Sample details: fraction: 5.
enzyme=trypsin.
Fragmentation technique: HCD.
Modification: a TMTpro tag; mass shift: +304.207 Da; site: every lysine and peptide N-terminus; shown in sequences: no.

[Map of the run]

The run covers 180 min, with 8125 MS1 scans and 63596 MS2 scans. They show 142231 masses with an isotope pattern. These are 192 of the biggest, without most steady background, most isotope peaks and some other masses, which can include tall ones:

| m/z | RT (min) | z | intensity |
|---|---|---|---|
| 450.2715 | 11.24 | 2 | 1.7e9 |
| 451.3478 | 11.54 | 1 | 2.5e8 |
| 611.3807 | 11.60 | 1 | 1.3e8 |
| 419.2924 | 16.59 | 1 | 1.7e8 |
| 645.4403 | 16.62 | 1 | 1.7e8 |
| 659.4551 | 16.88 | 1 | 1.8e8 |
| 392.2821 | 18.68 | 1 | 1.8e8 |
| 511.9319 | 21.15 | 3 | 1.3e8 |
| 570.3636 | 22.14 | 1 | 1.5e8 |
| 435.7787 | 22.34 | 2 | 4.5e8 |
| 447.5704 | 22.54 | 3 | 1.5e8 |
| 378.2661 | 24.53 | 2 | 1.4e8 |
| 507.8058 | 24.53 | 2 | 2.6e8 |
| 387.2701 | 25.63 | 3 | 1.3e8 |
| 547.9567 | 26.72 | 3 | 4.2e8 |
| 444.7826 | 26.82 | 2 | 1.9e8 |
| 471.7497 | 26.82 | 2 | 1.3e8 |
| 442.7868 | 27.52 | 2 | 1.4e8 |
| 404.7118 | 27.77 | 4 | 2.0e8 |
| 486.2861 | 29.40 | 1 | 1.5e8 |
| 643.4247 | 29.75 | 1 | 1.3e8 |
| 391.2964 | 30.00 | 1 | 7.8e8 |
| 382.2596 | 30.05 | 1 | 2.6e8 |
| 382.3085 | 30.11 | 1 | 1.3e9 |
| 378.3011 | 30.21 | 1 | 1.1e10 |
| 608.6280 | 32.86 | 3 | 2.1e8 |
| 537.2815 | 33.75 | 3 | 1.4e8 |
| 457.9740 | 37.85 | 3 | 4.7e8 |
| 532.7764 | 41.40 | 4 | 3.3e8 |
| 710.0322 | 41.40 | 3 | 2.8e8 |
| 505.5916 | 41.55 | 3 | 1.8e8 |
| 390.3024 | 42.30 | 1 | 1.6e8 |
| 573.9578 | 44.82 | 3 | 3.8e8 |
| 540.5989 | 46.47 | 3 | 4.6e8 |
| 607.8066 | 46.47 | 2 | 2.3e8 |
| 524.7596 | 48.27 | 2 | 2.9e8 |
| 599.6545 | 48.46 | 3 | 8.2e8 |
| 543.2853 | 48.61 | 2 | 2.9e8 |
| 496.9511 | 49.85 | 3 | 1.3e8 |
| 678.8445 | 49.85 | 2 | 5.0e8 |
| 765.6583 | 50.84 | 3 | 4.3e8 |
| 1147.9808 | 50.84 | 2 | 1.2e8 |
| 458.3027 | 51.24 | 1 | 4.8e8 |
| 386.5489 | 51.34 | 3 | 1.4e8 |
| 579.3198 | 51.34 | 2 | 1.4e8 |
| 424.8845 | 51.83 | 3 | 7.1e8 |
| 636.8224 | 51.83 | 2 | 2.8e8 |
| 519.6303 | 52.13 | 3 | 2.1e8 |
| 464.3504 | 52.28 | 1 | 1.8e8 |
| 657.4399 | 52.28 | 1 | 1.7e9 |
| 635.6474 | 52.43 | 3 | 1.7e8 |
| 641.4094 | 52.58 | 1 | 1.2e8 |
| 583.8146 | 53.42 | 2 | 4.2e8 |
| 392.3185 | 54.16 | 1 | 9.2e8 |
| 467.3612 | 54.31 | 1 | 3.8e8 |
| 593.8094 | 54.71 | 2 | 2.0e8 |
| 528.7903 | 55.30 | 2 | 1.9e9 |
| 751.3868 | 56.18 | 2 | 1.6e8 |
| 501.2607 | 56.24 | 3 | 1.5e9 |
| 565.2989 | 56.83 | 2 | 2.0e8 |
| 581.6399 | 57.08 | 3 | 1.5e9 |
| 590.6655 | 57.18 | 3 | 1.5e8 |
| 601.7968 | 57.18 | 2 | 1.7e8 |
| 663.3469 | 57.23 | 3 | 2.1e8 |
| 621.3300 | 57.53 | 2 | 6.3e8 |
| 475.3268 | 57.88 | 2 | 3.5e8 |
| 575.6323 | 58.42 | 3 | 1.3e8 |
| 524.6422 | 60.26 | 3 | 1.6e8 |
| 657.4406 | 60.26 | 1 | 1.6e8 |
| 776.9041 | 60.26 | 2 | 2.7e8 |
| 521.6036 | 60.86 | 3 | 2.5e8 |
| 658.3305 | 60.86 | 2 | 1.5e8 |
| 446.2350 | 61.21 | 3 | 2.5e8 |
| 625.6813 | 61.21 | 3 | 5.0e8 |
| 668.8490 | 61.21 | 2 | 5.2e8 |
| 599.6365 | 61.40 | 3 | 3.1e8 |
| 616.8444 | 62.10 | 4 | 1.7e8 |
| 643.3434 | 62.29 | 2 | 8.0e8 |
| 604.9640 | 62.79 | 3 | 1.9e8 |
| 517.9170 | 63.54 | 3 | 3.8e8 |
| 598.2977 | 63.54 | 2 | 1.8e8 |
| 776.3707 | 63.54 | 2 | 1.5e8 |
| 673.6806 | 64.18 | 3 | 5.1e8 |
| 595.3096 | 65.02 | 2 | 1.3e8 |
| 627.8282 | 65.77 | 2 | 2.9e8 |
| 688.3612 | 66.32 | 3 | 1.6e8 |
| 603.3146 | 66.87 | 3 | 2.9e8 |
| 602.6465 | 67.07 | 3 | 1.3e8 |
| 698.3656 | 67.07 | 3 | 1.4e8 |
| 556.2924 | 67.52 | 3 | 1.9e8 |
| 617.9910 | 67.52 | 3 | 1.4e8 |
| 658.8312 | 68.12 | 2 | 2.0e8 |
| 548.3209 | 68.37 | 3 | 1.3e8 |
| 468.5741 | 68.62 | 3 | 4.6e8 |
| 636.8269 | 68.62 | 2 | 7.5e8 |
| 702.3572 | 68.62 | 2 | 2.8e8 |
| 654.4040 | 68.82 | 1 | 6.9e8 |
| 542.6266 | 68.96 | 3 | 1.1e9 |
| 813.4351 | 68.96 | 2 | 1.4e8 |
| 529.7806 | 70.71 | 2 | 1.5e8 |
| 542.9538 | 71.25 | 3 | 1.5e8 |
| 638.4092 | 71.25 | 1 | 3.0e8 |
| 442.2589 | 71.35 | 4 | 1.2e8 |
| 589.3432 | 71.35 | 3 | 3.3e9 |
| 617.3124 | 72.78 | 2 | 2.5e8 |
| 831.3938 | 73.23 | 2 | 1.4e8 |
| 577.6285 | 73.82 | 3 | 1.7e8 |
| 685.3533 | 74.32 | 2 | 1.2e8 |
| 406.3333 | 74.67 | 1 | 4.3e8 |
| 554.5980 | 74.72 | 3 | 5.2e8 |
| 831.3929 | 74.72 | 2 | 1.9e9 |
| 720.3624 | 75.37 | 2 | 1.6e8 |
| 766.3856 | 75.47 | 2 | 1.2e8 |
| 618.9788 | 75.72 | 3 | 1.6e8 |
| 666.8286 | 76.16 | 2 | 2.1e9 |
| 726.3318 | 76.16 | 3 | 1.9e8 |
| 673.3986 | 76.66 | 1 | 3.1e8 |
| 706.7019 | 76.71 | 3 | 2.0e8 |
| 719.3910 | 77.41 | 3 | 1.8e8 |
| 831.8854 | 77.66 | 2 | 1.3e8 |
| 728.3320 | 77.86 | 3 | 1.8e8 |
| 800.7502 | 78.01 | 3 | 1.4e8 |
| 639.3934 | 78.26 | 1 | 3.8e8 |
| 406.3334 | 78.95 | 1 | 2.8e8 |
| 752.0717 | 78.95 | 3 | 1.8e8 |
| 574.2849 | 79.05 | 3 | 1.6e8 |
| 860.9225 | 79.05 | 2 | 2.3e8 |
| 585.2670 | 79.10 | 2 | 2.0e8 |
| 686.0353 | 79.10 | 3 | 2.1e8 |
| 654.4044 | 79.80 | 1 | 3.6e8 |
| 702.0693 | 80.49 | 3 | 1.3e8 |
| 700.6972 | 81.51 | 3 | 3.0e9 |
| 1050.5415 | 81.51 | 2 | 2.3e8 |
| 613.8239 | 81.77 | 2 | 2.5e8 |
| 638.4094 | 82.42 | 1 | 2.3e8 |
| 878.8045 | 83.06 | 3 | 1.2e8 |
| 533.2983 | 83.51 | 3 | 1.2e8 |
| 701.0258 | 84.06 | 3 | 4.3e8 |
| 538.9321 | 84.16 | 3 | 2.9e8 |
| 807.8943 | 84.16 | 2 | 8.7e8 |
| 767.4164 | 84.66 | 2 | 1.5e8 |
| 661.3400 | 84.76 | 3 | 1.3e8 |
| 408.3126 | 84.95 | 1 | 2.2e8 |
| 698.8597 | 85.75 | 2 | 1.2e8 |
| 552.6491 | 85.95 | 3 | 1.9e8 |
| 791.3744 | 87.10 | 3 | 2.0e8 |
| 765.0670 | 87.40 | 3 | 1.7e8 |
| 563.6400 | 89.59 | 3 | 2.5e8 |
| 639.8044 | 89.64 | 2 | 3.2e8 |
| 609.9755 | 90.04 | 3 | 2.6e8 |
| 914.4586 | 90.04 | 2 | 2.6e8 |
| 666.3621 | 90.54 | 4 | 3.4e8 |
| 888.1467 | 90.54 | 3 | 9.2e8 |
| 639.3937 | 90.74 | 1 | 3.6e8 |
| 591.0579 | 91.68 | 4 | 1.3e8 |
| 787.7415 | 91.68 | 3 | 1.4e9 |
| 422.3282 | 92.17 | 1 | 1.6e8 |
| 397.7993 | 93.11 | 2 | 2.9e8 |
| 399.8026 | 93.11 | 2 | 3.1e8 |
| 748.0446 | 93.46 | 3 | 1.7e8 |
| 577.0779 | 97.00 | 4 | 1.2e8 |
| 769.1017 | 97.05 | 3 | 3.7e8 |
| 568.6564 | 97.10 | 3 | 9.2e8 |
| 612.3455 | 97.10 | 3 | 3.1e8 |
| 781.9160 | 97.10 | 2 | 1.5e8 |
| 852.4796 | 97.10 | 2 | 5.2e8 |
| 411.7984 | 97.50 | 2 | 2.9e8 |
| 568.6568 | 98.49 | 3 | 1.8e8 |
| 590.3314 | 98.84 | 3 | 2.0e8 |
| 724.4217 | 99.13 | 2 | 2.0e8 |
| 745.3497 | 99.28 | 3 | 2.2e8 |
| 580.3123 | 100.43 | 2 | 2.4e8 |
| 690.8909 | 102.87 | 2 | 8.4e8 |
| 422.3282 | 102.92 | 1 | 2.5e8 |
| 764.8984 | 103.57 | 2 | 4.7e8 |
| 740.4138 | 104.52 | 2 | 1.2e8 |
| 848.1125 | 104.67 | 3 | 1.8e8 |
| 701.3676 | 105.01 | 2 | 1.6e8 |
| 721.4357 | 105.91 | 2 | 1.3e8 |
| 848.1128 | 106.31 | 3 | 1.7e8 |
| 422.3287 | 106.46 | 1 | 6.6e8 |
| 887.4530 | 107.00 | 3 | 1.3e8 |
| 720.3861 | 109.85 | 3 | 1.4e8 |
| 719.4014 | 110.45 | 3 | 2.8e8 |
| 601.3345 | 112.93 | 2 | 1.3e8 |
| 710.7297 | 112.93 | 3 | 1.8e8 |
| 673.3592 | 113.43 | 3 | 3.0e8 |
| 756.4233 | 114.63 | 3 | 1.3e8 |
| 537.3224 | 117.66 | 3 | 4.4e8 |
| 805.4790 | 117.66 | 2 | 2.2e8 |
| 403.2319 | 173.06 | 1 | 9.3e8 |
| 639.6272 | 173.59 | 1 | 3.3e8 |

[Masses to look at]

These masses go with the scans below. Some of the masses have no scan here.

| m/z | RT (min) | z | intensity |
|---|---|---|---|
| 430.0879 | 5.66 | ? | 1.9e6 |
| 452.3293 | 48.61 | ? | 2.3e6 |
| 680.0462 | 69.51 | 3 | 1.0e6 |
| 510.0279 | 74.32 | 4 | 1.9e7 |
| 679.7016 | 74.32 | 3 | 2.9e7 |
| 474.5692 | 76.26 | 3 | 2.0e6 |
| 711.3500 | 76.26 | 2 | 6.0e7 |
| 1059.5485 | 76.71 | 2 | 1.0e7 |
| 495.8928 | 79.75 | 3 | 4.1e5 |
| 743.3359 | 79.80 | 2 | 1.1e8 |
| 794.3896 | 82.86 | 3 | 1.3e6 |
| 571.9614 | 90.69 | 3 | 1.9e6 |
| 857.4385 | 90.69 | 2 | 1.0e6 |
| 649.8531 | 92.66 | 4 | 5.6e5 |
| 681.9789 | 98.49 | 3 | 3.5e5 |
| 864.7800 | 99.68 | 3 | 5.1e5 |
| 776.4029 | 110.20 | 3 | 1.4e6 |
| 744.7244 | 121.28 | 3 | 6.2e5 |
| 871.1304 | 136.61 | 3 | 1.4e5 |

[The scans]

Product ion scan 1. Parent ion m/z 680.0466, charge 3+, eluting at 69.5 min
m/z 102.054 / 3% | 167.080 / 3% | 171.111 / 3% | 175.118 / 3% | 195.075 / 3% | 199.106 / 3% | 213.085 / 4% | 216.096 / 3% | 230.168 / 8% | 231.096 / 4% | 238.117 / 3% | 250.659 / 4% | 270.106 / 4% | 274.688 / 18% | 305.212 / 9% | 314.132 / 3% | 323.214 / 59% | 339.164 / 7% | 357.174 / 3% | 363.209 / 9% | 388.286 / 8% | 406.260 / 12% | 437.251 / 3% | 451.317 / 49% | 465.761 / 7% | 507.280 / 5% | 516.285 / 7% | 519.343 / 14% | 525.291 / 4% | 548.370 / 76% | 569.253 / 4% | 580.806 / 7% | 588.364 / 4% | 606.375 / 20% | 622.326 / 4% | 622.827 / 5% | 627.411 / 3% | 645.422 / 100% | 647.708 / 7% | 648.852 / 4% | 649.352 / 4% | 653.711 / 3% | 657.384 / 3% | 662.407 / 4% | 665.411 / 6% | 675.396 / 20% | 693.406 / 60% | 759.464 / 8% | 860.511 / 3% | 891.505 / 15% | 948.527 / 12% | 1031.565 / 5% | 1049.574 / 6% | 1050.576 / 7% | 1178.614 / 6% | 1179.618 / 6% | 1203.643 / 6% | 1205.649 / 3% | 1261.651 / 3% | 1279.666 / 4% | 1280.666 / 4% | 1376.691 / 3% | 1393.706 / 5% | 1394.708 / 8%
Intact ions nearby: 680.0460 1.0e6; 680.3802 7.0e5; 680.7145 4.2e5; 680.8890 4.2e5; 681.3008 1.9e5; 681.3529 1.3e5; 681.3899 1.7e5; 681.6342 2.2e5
Sequence: TLSSPTGTETNPPK
Est. probability: 99%
Annotated peaks: y3 at 645.422, y2 at 548.370, b4 at 693.406, y3^2+ at 323.214, y1 at 451.317, b3 at 606.375, b4-18 at 675.396, y2^2+ at 274.688, b6 at 891.505, b2 at 519.343, b7 at 948.527, b1 at 406.260, whole tag at 305.212, y4 at 759.464, b8 13C at 1050.576, b8 at 1049.574, b9 13C at 1179.618, b9 at 1178.614, a4 at 665.411, b8-18 at 1031.565, b11 at 1393.706, internal-TE-18 at 213.085, b3-18 at 588.364, b10 13C at 1280.666, b10 at 1279.666, internal-TE at 231.096, y3-18 at 627.411, immonium E at 102.054, b11-17 at 1376.691, internal-PT-28 at 171.111, y5 at 860.511, internal-PTGT at 357.174, internal-PT at 199.106, b10-18 at 1261.651, internal-TN at 216.096

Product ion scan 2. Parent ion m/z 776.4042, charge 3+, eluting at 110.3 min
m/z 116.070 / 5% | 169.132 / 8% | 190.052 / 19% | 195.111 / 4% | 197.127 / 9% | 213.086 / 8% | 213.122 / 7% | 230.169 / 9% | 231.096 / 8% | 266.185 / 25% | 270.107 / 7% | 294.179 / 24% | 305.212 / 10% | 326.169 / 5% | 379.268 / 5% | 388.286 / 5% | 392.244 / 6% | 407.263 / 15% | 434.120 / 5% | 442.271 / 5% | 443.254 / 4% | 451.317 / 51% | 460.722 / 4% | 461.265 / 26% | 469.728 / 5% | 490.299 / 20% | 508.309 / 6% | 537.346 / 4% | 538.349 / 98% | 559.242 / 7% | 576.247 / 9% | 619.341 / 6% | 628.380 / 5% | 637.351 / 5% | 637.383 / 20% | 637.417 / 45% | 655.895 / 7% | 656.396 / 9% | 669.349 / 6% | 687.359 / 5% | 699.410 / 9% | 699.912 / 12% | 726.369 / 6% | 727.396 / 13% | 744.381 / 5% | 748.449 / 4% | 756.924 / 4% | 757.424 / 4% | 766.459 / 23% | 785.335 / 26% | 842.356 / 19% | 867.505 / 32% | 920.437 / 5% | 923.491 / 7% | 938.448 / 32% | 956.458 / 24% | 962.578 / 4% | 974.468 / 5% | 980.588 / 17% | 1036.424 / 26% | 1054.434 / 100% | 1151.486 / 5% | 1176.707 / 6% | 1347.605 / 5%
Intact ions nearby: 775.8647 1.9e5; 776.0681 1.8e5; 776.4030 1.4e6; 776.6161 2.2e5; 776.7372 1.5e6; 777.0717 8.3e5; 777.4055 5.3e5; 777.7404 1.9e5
Sequence: SS(+79.97)PEGPDPPVLTEVSK
Est. probability: 98%
Annotated peaks: b7 at 1054.434, y2 at 538.349, y1 at 451.317, y3 at 637.417, y5 at 867.505, b7-18 at 1036.424, b2-98 at 461.265, b4 at 785.335, b7-98 at 956.458, internal-PPV at 294.179, y4 at 766.459, y9^2+ at 637.383, b5 at 842.356, y6 at 980.588, internal-PPVL at 407.263, whole tag at 305.212, internal-PV at 197.127, internal-PD at 213.086, internal-PV-28 at 169.132, internal-TE at 231.096, b2 at 559.242, internal-GPD at 270.107, internal-PPVLT at 508.309, b1 at 392.244, y8 at 1176.707, internal-PDPPVL at 619.341, b8 at 1151.486, y9-18^2+ at 628.380, b10 at 1347.605, internal-PPVLTE at 637.351, b5-98 at 744.381, b4-98 at 687.359, y4-18 at 748.449, y6-18 at 962.578, internal-PP at 195.111

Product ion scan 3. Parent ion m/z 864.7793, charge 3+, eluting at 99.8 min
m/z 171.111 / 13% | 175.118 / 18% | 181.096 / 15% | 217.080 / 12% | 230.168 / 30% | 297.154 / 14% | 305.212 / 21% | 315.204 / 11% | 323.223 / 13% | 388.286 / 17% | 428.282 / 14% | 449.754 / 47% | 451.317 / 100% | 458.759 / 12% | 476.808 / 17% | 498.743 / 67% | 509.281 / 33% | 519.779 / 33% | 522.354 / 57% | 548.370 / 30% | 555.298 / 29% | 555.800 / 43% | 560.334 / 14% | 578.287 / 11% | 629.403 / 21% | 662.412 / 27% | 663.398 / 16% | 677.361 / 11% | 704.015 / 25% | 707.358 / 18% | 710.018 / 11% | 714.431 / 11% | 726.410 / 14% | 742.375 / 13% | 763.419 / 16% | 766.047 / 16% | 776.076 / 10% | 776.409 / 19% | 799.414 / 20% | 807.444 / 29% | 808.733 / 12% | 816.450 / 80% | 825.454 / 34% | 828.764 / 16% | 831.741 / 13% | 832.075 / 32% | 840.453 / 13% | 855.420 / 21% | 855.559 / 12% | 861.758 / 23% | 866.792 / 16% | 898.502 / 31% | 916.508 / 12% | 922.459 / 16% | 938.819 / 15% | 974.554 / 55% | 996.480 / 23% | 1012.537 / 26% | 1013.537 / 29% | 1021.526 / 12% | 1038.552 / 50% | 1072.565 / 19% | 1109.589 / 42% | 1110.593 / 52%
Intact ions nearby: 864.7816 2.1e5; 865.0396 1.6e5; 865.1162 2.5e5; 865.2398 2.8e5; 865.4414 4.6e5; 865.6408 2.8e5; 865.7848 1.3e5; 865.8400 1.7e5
Sequence: unidentified

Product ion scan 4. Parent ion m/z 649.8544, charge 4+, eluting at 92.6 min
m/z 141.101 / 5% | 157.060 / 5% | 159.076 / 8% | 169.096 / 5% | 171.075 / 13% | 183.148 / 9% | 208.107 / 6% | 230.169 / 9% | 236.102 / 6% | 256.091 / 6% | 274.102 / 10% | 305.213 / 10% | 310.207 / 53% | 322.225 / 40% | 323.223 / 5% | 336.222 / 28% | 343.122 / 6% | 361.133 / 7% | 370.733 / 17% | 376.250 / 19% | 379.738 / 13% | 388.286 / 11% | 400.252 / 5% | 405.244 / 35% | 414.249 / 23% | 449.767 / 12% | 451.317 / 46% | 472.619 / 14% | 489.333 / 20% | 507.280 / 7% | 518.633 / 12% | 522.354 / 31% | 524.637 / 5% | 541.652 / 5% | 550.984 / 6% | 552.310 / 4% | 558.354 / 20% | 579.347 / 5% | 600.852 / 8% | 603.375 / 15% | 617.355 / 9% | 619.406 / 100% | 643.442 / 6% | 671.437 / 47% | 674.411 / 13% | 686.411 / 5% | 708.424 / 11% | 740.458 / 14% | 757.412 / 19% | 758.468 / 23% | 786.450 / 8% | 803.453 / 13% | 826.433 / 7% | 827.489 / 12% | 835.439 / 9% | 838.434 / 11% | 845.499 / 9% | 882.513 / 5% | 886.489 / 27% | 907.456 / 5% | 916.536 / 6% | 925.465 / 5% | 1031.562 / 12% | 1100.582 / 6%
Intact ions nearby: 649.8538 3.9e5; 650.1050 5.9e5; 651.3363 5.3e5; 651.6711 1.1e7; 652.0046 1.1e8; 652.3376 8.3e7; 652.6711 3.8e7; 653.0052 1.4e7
Sequence: ALNAET(+79.97)PKSS(+79.97)PLPAK
Est. probability: 80%
Other contenders: ALNAET(+79.97)PKS(+79.97)SPLPAK (20%)
Annotated peaks (top candidate): y3 at 619.406, y3^2+ at 310.207, y1 at 451.317, y2 at 522.354, b6-98 at 886.489, b2 at 489.333, b8^2+ at 757.412, b1 at 376.250, b3 at 603.375, b5 at 803.453, b4 at 674.411, b8-98^2+ at 708.424, whole tag at 305.213, b10-98^2+ at 835.439

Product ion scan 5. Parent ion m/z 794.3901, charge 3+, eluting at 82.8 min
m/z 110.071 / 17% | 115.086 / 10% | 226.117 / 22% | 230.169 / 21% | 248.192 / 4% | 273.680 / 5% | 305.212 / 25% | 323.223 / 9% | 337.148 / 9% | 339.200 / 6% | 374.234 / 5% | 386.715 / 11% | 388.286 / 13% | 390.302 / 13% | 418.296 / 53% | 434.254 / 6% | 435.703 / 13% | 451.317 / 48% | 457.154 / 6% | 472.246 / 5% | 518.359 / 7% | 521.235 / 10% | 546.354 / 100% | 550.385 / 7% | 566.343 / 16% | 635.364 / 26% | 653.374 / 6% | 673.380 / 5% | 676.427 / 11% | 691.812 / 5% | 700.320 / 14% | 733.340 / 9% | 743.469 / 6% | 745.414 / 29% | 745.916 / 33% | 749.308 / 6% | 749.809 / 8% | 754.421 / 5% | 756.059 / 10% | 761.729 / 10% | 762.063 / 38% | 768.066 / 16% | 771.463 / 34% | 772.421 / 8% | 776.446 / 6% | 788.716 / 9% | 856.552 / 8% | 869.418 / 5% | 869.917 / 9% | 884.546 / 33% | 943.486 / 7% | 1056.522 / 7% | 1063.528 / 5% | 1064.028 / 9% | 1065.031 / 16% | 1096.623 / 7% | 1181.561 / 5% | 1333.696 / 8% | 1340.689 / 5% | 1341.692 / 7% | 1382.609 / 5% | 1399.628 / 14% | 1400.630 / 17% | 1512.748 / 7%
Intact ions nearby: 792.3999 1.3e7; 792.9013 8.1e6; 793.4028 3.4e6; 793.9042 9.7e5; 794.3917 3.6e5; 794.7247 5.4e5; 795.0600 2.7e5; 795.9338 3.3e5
Sequence: IQPQLPDEDGNHS(+79.97)DK
Est. probability: 99%
Annotated peaks: b2 at 546.354, b1 at 418.296, y1 at 451.317, b4 at 771.463, b5 at 884.546, y3-98 at 635.364, whole tag at 305.212, internal-QP at 226.117, y10-98 13C at 1400.630, immonium H at 110.071, y2 at 566.343, y10-98^2+ at 700.320, y10-98 at 1399.628, y4^2+ at 435.703, a1 at 390.302, y4-98^2+ at 386.715, y6^2+ at 521.235, prec-98^3+ at 761.729, y3 at 733.340, y13-98^2+ 13C at 869.917, prec-17^3+ at 788.716, y10^2+ 13C at 749.809, y4-98 at 772.421, a5 at 856.552, y6-98 at 943.486, b9 13C at 1341.692, a2 at 518.359, b7 at 1096.623, y10^2+ at 749.308, internal-PDED at 457.154, internal-PQL at 339.200, a4 at 743.469, y13-98^2+ at 869.418, b9 at 1340.689, y6-98^2+ at 472.246

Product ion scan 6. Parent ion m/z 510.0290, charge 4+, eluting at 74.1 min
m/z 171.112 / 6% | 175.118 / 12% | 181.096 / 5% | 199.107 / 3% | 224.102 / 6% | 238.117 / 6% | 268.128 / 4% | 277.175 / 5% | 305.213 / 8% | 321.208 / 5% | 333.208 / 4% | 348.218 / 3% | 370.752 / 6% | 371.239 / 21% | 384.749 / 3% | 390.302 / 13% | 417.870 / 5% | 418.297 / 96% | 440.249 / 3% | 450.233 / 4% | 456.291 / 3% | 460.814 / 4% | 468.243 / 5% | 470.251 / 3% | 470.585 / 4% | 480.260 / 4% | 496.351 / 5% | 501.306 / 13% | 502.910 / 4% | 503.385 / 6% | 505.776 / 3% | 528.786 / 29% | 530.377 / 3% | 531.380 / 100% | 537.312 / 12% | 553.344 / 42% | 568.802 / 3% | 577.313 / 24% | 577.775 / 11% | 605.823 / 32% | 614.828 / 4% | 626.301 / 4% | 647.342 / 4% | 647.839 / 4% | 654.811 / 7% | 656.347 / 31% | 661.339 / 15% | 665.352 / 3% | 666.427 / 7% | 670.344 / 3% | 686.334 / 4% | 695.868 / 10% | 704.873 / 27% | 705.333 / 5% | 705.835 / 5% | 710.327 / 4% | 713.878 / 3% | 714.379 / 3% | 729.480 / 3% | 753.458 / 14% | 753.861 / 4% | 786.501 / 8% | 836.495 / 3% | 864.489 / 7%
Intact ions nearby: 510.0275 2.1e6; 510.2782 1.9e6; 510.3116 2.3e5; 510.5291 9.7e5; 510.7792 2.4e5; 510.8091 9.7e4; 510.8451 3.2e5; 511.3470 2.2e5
Sequence: LLPTGPPHREPS(+79.97)PVR
Est. probability: 95%
Annotated peaks: b2 at 531.380, b1 at 418.297, y11-98^2+ at 605.823, y12-98^2+ at 656.347, y9-98^2+ at 528.786, y13-98^2+ at 704.873, y10-98^2+ at 577.313, y3 at 371.239, a1 at 390.302, y1 at 175.118, y5-98 at 537.312, y9^2+ at 577.775, b5 at 786.501, whole tag at 305.213, y11^2+ at 654.811, internal-PT-28 at 171.112, a2 at 503.385, internal-PT-18 at 181.096, y12^2+ 13C at 705.835, y10^3+ at 417.870, y12^2+ at 705.333, internal-PTGPP at 450.233, y13^2+ at 753.861, y13^3+ at 502.910, y10^2+ at 626.301, y8-98^2+ at 480.260, internal-PT at 199.107, b4 at 729.480, prec-17^4+ at 505.776

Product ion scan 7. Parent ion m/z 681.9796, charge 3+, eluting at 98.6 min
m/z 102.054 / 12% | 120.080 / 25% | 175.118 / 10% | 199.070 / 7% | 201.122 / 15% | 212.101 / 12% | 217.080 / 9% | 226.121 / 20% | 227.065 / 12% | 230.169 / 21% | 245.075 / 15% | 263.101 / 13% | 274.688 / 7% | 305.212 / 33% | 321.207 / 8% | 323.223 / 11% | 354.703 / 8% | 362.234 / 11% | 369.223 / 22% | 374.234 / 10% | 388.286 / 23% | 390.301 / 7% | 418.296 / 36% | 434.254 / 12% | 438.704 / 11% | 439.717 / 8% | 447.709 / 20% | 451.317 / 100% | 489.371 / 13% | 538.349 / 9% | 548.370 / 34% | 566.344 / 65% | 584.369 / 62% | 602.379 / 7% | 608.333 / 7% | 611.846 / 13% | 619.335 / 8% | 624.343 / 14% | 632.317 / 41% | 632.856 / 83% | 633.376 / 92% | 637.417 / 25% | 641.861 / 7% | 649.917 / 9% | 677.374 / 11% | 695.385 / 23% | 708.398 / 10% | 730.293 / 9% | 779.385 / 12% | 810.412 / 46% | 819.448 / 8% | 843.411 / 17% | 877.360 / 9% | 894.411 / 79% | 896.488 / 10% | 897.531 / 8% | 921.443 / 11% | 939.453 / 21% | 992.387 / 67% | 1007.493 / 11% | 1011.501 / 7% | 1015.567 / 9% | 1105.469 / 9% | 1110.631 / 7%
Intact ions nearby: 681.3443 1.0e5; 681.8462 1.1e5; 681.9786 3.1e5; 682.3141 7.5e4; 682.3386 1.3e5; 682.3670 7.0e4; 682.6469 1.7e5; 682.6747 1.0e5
Sequence: ES(+79.97)EFDIEDEDK
Est. probability: 99%
Annotated peaks: y1 at 451.317, b5-98 at 894.411, b5 at 992.387, y2 at 566.344, y4 at 810.412, b3-98 at 632.317, whole tag at 305.212, immonium F at 120.080, y3 at 695.385, y5 at 939.453, internal-ED at 245.075, internal-FD at 263.101, b4-98 at 779.385, internal-ED-18 at 227.065, b1 at 434.254, immonium E at 102.054, y3-18 at 677.374, b6-98 at 1007.493, y5-18 at 921.443, b3 at 730.293, b6 at 1105.469, b4 at 877.360, internal-ED-28 at 217.080

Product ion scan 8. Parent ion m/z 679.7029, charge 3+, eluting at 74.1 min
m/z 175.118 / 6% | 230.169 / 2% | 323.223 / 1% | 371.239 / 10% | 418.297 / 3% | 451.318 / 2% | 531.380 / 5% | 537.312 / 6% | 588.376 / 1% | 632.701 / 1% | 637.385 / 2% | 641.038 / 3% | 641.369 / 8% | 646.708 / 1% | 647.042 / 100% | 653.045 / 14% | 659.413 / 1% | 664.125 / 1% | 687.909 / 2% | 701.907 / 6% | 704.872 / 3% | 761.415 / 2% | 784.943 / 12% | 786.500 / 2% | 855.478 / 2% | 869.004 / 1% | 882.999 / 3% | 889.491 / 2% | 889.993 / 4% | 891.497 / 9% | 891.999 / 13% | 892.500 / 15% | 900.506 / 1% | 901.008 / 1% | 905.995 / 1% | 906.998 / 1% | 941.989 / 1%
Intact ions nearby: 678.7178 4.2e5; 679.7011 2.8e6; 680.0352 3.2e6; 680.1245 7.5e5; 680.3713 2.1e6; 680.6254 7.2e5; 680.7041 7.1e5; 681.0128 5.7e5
Same neutral mass as scan 6, in a different charge state and at about the same time. Shared peaks include scan 6's b1, b2, b5, y1 and y3.
Sequence: LLPTGPPHREPS(+79.97)PVR
Est. probability: 99%
Annotated peaks: prec-98^3+ at 647.042, b12-98^2+ at 784.943, y3 at 371.239, b10^2+ at 701.907, y5-98 at 537.312, y1 at 175.118, b2 at 531.380, b1 at 418.297, y13-98^2+ at 704.872, b14-98^2+ at 882.999, b5 at 786.500, y14-98^2+ at 761.415, b9^2+ at 637.385

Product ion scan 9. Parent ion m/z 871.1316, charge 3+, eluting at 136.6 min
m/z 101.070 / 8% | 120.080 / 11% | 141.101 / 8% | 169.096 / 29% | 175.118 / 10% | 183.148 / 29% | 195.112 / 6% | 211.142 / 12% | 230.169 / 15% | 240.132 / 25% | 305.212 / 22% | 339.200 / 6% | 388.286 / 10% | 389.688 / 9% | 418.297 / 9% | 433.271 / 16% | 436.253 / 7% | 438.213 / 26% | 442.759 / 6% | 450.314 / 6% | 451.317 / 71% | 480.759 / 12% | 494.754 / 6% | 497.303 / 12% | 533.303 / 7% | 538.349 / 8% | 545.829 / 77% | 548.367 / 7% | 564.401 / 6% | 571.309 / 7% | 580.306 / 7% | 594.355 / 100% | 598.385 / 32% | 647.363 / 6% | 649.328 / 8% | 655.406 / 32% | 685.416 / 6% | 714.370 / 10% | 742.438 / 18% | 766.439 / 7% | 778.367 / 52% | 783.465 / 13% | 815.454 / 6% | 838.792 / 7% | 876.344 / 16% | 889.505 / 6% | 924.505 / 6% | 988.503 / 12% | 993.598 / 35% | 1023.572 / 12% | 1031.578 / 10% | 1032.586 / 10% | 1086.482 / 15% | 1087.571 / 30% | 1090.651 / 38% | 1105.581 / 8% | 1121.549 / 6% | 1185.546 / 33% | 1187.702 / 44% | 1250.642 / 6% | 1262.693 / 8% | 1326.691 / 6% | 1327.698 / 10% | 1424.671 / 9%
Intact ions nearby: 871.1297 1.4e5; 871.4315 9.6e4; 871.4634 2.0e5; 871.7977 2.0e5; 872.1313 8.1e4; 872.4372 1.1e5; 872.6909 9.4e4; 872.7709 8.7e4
Sequence: QM(+15.99)S(+79.97)EPIVPAAPPPLQGFK
Est. probability: 99%
Annotated peaks: y8^2+ at 594.355, y7^2+ at 545.829, y1 at 451.317, b4-98 at 778.367, y8 at 1187.702, y7 at 1090.651, y6 at 993.598, b7 at 1185.546, y3 at 655.406, y2 at 598.385, b7-98 at 1087.571, internal-PA at 169.096, internal-PI-28 at 183.148, internal-PAA at 240.132, whole tag at 305.212, b4 at 876.344, b1 at 433.271, b6 at 1086.482, y4 at 783.465, y6^2+ at 497.303, internal-PI at 211.142, b6-98 at 988.503, immonium F at 120.080, b10 at 1424.671, internal-PA-28 at 141.101, b3-98 at 649.328, immonium Q at 101.070, internal-PPLQ at 436.253, b2 at 580.306, y4-17 at 766.439, internal-PPPLQ at 533.303, internal-PP at 195.112, internal-PLQ at 339.200, b7-64 at 1121.549, b10-98 at 1326.691

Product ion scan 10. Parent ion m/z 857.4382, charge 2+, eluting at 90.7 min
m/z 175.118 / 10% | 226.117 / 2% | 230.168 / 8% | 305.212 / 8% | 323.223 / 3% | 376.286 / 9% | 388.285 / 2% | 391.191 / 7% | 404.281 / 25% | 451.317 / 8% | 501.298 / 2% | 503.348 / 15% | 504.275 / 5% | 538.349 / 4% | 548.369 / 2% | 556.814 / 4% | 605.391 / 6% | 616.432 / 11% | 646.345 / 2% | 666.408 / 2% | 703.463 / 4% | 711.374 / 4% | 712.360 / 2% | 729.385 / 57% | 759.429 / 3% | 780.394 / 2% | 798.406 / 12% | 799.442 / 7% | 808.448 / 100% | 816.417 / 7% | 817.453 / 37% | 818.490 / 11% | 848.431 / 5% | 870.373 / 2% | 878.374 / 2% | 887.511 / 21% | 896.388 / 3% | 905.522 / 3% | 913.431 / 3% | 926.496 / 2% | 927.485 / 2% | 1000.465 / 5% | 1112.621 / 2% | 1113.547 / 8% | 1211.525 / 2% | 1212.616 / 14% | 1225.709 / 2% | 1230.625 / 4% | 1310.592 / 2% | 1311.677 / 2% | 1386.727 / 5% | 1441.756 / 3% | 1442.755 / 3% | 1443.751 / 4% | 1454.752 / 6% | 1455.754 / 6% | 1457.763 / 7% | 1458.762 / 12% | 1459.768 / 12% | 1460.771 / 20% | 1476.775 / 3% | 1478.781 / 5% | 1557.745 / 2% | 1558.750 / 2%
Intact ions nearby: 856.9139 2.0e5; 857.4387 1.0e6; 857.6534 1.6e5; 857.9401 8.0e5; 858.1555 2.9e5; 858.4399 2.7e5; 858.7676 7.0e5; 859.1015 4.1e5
Sequence: VVLSDS(+79.97)PQLSER
Est. probability: 99%
Annotated peaks: prec-98^2+ at 808.448, y6 at 729.385, b1 at 404.281, b6-98 at 887.511, b2 at 503.348, y11-98 at 1212.616, y7-98 at 798.406, b5 at 818.490, b3 at 616.432, y1 at 175.118, a1 at 376.286, y10-98 at 1113.547, whole tag at 305.212, y3 at 391.191, y4 at 504.275, prec-18^2+ at 848.431, y9-98 at 1000.465, b4 at 703.463, y6-18 at 711.374, y7 at 896.388, y8-98 at 913.431, y11 at 1310.592, b8-98 at 1112.621, internal-PQ at 226.117, y6-17 at 712.360, y7-18 at 878.374, b9-98 at 1225.709, y10 at 1211.525

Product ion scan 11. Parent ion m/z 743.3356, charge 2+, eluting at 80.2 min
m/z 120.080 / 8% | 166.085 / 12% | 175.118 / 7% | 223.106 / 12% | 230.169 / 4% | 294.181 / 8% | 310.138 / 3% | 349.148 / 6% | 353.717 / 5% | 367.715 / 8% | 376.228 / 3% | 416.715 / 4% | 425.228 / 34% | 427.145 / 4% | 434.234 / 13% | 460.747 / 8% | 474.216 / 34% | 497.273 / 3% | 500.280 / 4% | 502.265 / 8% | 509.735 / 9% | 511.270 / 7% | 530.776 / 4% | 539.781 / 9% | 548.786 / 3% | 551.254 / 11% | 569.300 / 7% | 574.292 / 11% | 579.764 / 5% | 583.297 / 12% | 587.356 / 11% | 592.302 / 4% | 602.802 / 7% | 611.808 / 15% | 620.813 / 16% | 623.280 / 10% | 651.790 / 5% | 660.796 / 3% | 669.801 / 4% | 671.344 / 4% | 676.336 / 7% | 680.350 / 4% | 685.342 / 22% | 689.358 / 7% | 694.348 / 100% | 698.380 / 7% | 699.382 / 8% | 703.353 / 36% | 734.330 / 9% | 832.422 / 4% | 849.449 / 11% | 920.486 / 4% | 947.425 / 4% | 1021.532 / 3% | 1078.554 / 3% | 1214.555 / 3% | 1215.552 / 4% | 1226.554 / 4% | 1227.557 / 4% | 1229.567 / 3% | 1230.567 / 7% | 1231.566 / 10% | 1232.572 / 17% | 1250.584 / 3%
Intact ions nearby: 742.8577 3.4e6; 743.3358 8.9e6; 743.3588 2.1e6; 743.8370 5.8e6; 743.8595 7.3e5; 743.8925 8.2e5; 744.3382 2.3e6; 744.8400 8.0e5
Sequence: RGS(+79.97)FDATGSGF
Est. probability: 99%
Annotated peaks: prec-98^2+ at 694.348, b5^2+ at 474.216, b5-98^2+ at 425.228, b10-98^2+ at 611.808, y2 at 223.106, b9-98^2+ at 583.297, y1 at 166.085, b7-18^2+ at 551.254, b3-98 at 587.356, b5-98 at 849.449, b9-18^2+ at 623.280, b6^2+ at 509.735, b8-98^2+ at 539.781, prec-18^2+ at 734.330, immonium F at 120.080, b6-98^2+ at 460.747, b7-98^2+ at 511.270, y4-18 at 349.148, b10-18^2+ at 651.790, b8-18^2+ at 579.764, b5 at 947.425, b6-98 at 920.486, b8-98 at 1078.554, b10^2+ at 660.796, y3 at 310.138, b7-98 at 1021.532

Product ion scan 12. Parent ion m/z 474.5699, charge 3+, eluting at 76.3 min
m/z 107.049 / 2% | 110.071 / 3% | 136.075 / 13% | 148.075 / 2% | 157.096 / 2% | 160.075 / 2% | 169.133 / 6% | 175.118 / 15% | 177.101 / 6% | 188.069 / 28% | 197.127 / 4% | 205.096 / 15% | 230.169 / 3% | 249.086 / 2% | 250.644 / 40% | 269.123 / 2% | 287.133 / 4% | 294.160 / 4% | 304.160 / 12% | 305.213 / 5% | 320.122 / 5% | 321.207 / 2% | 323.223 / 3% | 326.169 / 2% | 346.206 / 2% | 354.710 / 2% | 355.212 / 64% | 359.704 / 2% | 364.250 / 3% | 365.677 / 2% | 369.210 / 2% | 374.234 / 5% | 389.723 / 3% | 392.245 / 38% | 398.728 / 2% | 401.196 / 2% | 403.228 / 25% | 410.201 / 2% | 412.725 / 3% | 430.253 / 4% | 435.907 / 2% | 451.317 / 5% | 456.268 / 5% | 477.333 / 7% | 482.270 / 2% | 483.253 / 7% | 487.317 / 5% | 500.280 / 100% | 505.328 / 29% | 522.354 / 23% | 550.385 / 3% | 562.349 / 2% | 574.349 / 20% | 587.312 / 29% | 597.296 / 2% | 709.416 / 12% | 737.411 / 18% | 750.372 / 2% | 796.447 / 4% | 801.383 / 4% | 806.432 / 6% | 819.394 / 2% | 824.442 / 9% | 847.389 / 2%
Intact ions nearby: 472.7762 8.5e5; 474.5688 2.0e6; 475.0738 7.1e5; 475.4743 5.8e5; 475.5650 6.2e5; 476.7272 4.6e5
Sequence: SLS(+79.97)YSPVER
Est. probability: 99%
Annotated peaks: y4 at 500.280, y4^2+ at 250.644, b1 at 392.245, y5 at 587.312, b2 at 505.328, y3 at 403.228, b3-98 at 574.349, b4-98 at 737.411, y1 at 175.118, immonium Y at 136.075, y2 at 304.160, b5-98 at 824.442, a2 at 477.333, y4-17 at 483.253, internal-PV-28 at 169.133, b2-18 at 487.317, whole tag at 305.213, y5^2+ at 294.160, internal-PV at 197.127, y2-17 at 287.133, a1 at 364.250, y7-98^2+ at 410.201, internal-PVE at 326.169, y7-98 at 819.394, y4-18 at 482.270, y6 at 750.372

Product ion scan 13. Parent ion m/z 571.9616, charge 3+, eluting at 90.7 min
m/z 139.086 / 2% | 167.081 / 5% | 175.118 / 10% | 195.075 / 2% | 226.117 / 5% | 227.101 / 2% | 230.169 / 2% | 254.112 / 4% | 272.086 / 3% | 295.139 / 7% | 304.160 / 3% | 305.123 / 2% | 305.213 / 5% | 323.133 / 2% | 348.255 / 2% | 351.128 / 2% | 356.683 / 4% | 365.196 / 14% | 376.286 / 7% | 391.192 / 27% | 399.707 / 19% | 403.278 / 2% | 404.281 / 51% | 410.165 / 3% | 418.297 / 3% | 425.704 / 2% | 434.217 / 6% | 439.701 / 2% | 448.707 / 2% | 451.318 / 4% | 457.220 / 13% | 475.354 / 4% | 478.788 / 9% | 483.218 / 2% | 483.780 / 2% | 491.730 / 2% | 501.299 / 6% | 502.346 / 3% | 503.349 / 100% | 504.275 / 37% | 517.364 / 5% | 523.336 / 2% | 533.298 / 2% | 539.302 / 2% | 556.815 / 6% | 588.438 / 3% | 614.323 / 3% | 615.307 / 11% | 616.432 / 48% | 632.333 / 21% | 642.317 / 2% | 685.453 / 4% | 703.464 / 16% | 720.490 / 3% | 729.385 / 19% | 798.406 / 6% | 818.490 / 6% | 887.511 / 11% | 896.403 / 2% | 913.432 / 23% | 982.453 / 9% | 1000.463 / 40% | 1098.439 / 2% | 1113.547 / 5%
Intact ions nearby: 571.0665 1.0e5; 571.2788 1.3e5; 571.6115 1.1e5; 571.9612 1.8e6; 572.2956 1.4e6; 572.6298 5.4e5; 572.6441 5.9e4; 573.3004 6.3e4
The same neutral mass as scan 10, at another charge and at about the same time. Shared peaks include that scan's b2, b3, b4, b5, y1, y3, y4 and y6.
Sequence: VVLSDS(+79.97)PQLSER
Est. probability: 99%
Annotated peaks: b2 at 503.349, b1 at 404.281, b3 at 616.432, y9-98 at 1000.463, y4 at 504.275, y3 at 391.192, y8-98 at 913.432, y5 at 632.333, y7-98^2+ at 399.707, y6 at 729.385, b4 at 703.464, y6^2+ at 365.196, y8-98^2+ at 457.220, y5-17 at 615.307, b6-98 at 887.511, y1 at 175.118, a1 at 376.286, y7-98 at 798.406, b5 at 818.490, y10-98 at 1113.547, whole tag at 305.213, internal-PQ at 226.117, b4-18 at 685.453, a2 at 475.354, y6-17^2+ at 356.683, a3 at 588.438, y2 at 304.160, y5-18 at 614.323, prec-98^3+ at 539.302, y9 at 1098.439

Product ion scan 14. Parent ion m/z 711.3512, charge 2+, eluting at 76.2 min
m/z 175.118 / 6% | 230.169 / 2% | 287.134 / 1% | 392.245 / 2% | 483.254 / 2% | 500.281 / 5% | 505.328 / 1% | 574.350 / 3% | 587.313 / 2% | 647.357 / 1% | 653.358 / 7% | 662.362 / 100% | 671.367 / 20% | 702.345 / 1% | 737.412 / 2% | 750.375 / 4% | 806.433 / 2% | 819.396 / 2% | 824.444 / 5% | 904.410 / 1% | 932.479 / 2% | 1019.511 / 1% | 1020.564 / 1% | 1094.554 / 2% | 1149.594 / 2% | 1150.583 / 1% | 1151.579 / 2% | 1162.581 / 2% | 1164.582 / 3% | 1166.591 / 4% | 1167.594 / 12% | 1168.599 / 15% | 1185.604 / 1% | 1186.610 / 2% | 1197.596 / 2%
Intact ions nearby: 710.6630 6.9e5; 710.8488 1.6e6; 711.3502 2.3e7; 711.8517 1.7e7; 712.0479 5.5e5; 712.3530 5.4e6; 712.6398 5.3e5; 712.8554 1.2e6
Same neutral mass as scan 12, in a different charge state and at about the same time. Shared peaks include that scan's b1, b2, y1, y4, y5 and y6.
Sequence: SLS(+79.97)YSPVER
Est. probability: 99%
Annotated peaks: prec-98^2+ at 662.362, y1 at 175.118, y4 at 500.281, b5-98 at 824.444, y6 at 750.375, b3-98 at 574.350, b1 at 392.245, y4-17 at 483.254, b4-98 at 737.412, y5 at 587.313, y8-98 at 932.479, y7-98 at 819.396, b2 at 505.328, b7-98 at 1020.564, prec-18^2+ at 702.345, b5-18 at 904.410, y2-17 at 287.134

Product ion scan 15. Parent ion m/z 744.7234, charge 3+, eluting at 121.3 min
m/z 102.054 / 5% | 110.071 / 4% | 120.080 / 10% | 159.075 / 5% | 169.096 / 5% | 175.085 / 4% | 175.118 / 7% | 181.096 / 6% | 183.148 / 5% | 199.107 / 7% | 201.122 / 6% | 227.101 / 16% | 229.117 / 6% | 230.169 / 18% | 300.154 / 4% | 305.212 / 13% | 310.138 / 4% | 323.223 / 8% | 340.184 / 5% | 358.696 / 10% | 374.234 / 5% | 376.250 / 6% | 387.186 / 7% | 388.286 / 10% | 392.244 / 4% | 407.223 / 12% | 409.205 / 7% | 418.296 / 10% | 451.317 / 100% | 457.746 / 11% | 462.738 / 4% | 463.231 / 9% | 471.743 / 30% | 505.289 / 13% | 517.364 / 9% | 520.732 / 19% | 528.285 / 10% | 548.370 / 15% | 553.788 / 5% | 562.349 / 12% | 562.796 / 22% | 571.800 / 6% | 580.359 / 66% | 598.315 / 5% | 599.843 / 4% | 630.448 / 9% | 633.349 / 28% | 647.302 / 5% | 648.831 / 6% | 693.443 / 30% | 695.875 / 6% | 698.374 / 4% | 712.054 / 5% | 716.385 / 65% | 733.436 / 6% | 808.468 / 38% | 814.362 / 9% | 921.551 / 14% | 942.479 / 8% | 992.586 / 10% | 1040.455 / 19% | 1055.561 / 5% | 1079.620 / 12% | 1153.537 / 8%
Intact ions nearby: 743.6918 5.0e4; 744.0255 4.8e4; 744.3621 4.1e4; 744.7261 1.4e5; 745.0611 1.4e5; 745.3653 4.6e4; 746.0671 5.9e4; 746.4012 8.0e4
Sequence: AEQT(+79.97)PELSALDLEK
Est. probability: 99%
Annotated peaks: y1 at 451.317, y2 at 580.359, b4-98 at 716.385, y4 at 808.468, y3 at 693.443, b3 at 633.349, b6 at 1040.455, internal-PE at 227.101, y5 at 921.551, whole tag at 305.212, b2 at 505.289, y7 at 1079.620, y2-18 at 562.349, y6 at 992.586, b4 at 814.362, b7 at 1153.537, b6-98 at 942.479, internal-PE-28 at 199.107, internal-SALD at 387.186, internal-LD at 229.117, b1 at 376.250, internal-LS at 201.122, immonium E at 102.054, internal-SA at 159.075, b7-98 at 1055.561, internal-PEL at 340.184, internal-ALD at 300.154

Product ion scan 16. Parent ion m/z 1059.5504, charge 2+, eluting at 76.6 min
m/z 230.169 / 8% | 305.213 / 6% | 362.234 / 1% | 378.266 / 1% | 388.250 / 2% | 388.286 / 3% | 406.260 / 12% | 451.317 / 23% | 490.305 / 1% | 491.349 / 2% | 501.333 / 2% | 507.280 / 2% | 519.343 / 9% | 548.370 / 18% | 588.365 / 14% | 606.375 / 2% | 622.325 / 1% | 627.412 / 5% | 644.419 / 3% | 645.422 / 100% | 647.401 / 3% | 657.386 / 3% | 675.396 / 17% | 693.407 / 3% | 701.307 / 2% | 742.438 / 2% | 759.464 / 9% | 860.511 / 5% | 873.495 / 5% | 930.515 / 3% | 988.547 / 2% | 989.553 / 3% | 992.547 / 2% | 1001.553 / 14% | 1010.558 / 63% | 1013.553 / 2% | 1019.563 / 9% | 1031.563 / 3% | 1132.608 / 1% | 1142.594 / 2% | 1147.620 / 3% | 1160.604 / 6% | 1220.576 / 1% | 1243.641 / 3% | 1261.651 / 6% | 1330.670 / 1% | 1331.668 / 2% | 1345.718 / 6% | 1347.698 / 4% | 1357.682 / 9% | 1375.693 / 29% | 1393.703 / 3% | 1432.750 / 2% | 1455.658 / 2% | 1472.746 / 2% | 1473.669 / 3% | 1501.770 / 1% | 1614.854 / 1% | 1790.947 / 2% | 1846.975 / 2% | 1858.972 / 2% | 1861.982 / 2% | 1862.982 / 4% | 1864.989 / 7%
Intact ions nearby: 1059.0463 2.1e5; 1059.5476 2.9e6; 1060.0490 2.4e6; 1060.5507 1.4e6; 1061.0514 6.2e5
Relative to scan 1, this peptide measures about 79.97 Da heavier. The peaks in common include scan 1's b1, b2, b3, y1, y2, y3, y4 and y5. Moved by the same mass: scan 1's b11 to 1473.669.
Sequence: TLSS(+79.97)PTGTETNPPK
Est. probability: 70%
Other contenders: TLS(+79.97)SPTGTETNPPK (25%)
Annotated peaks (top candidate): y3 at 645.422, prec-98^2+ at 1010.558, b11-98 at 1375.693, y1 at 451.317, y2 at 548.370, b4-98 at 675.396, b3-18 at 588.365, b1 at 406.260, b2 at 519.343, y4 at 759.464, b9-98 at 1160.604, y10 at 1345.718, whole tag at 305.213, b10-98 at 1261.651, b6-98 at 873.495, y3-18 at 627.412, y5 at 860.511, y8 at 1147.620, b8-98 at 1031.563, b7-98 at 930.515, b11 at 1473.669, y6 at 989.553, b3 at 606.375, y4-17 at 742.438, a2 at 491.349, b2-18 at 501.333, b12-98 at 1472.746, b11-18 at 1455.658, a1 at 378.266, y13-98 at 1614.854, y12-98 at 1501.770

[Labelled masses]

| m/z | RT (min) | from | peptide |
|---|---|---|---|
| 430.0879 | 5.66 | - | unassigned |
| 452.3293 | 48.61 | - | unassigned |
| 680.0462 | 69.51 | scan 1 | TLSSPTGTETNPPK |
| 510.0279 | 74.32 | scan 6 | LLPTGPPHREPS(+79.97)PVR |
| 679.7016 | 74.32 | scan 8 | LLPTGPPHREPS(+79.97)PVR |
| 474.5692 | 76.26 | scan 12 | SLS(+79.97)YSPVER |
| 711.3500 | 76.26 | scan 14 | SLS(+79.97)YSPVER |
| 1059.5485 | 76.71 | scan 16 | TLSS(+79.97)PTGTETNPPK (site uncertain) |
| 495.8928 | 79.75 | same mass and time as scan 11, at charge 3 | RGS(+79.97)FDATGSGF |
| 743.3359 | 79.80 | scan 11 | RGS(+79.97)FDATGSGF |
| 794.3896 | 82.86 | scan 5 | IQPQLPDEDGNHS(+79.97)DK |
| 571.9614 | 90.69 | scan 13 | VVLSDS(+79.97)PQLSER |
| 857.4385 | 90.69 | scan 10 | VVLSDS(+79.97)PQLSER |
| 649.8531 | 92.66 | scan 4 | ALNAET(+79.97)PKSS(+79.97)PLPAK (site uncertain) |
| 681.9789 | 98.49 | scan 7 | ES(+79.97)EFDIEDEDK |
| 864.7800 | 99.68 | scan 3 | unassigned |
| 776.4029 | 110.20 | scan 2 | SS(+79.97)PEGPDPPVLTEVSK |
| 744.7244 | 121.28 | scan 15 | AEQT(+79.97)PELSALDLEK |
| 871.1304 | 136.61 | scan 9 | QM(+15.99)S(+79.97)EPIVPAAPPPLQGFK |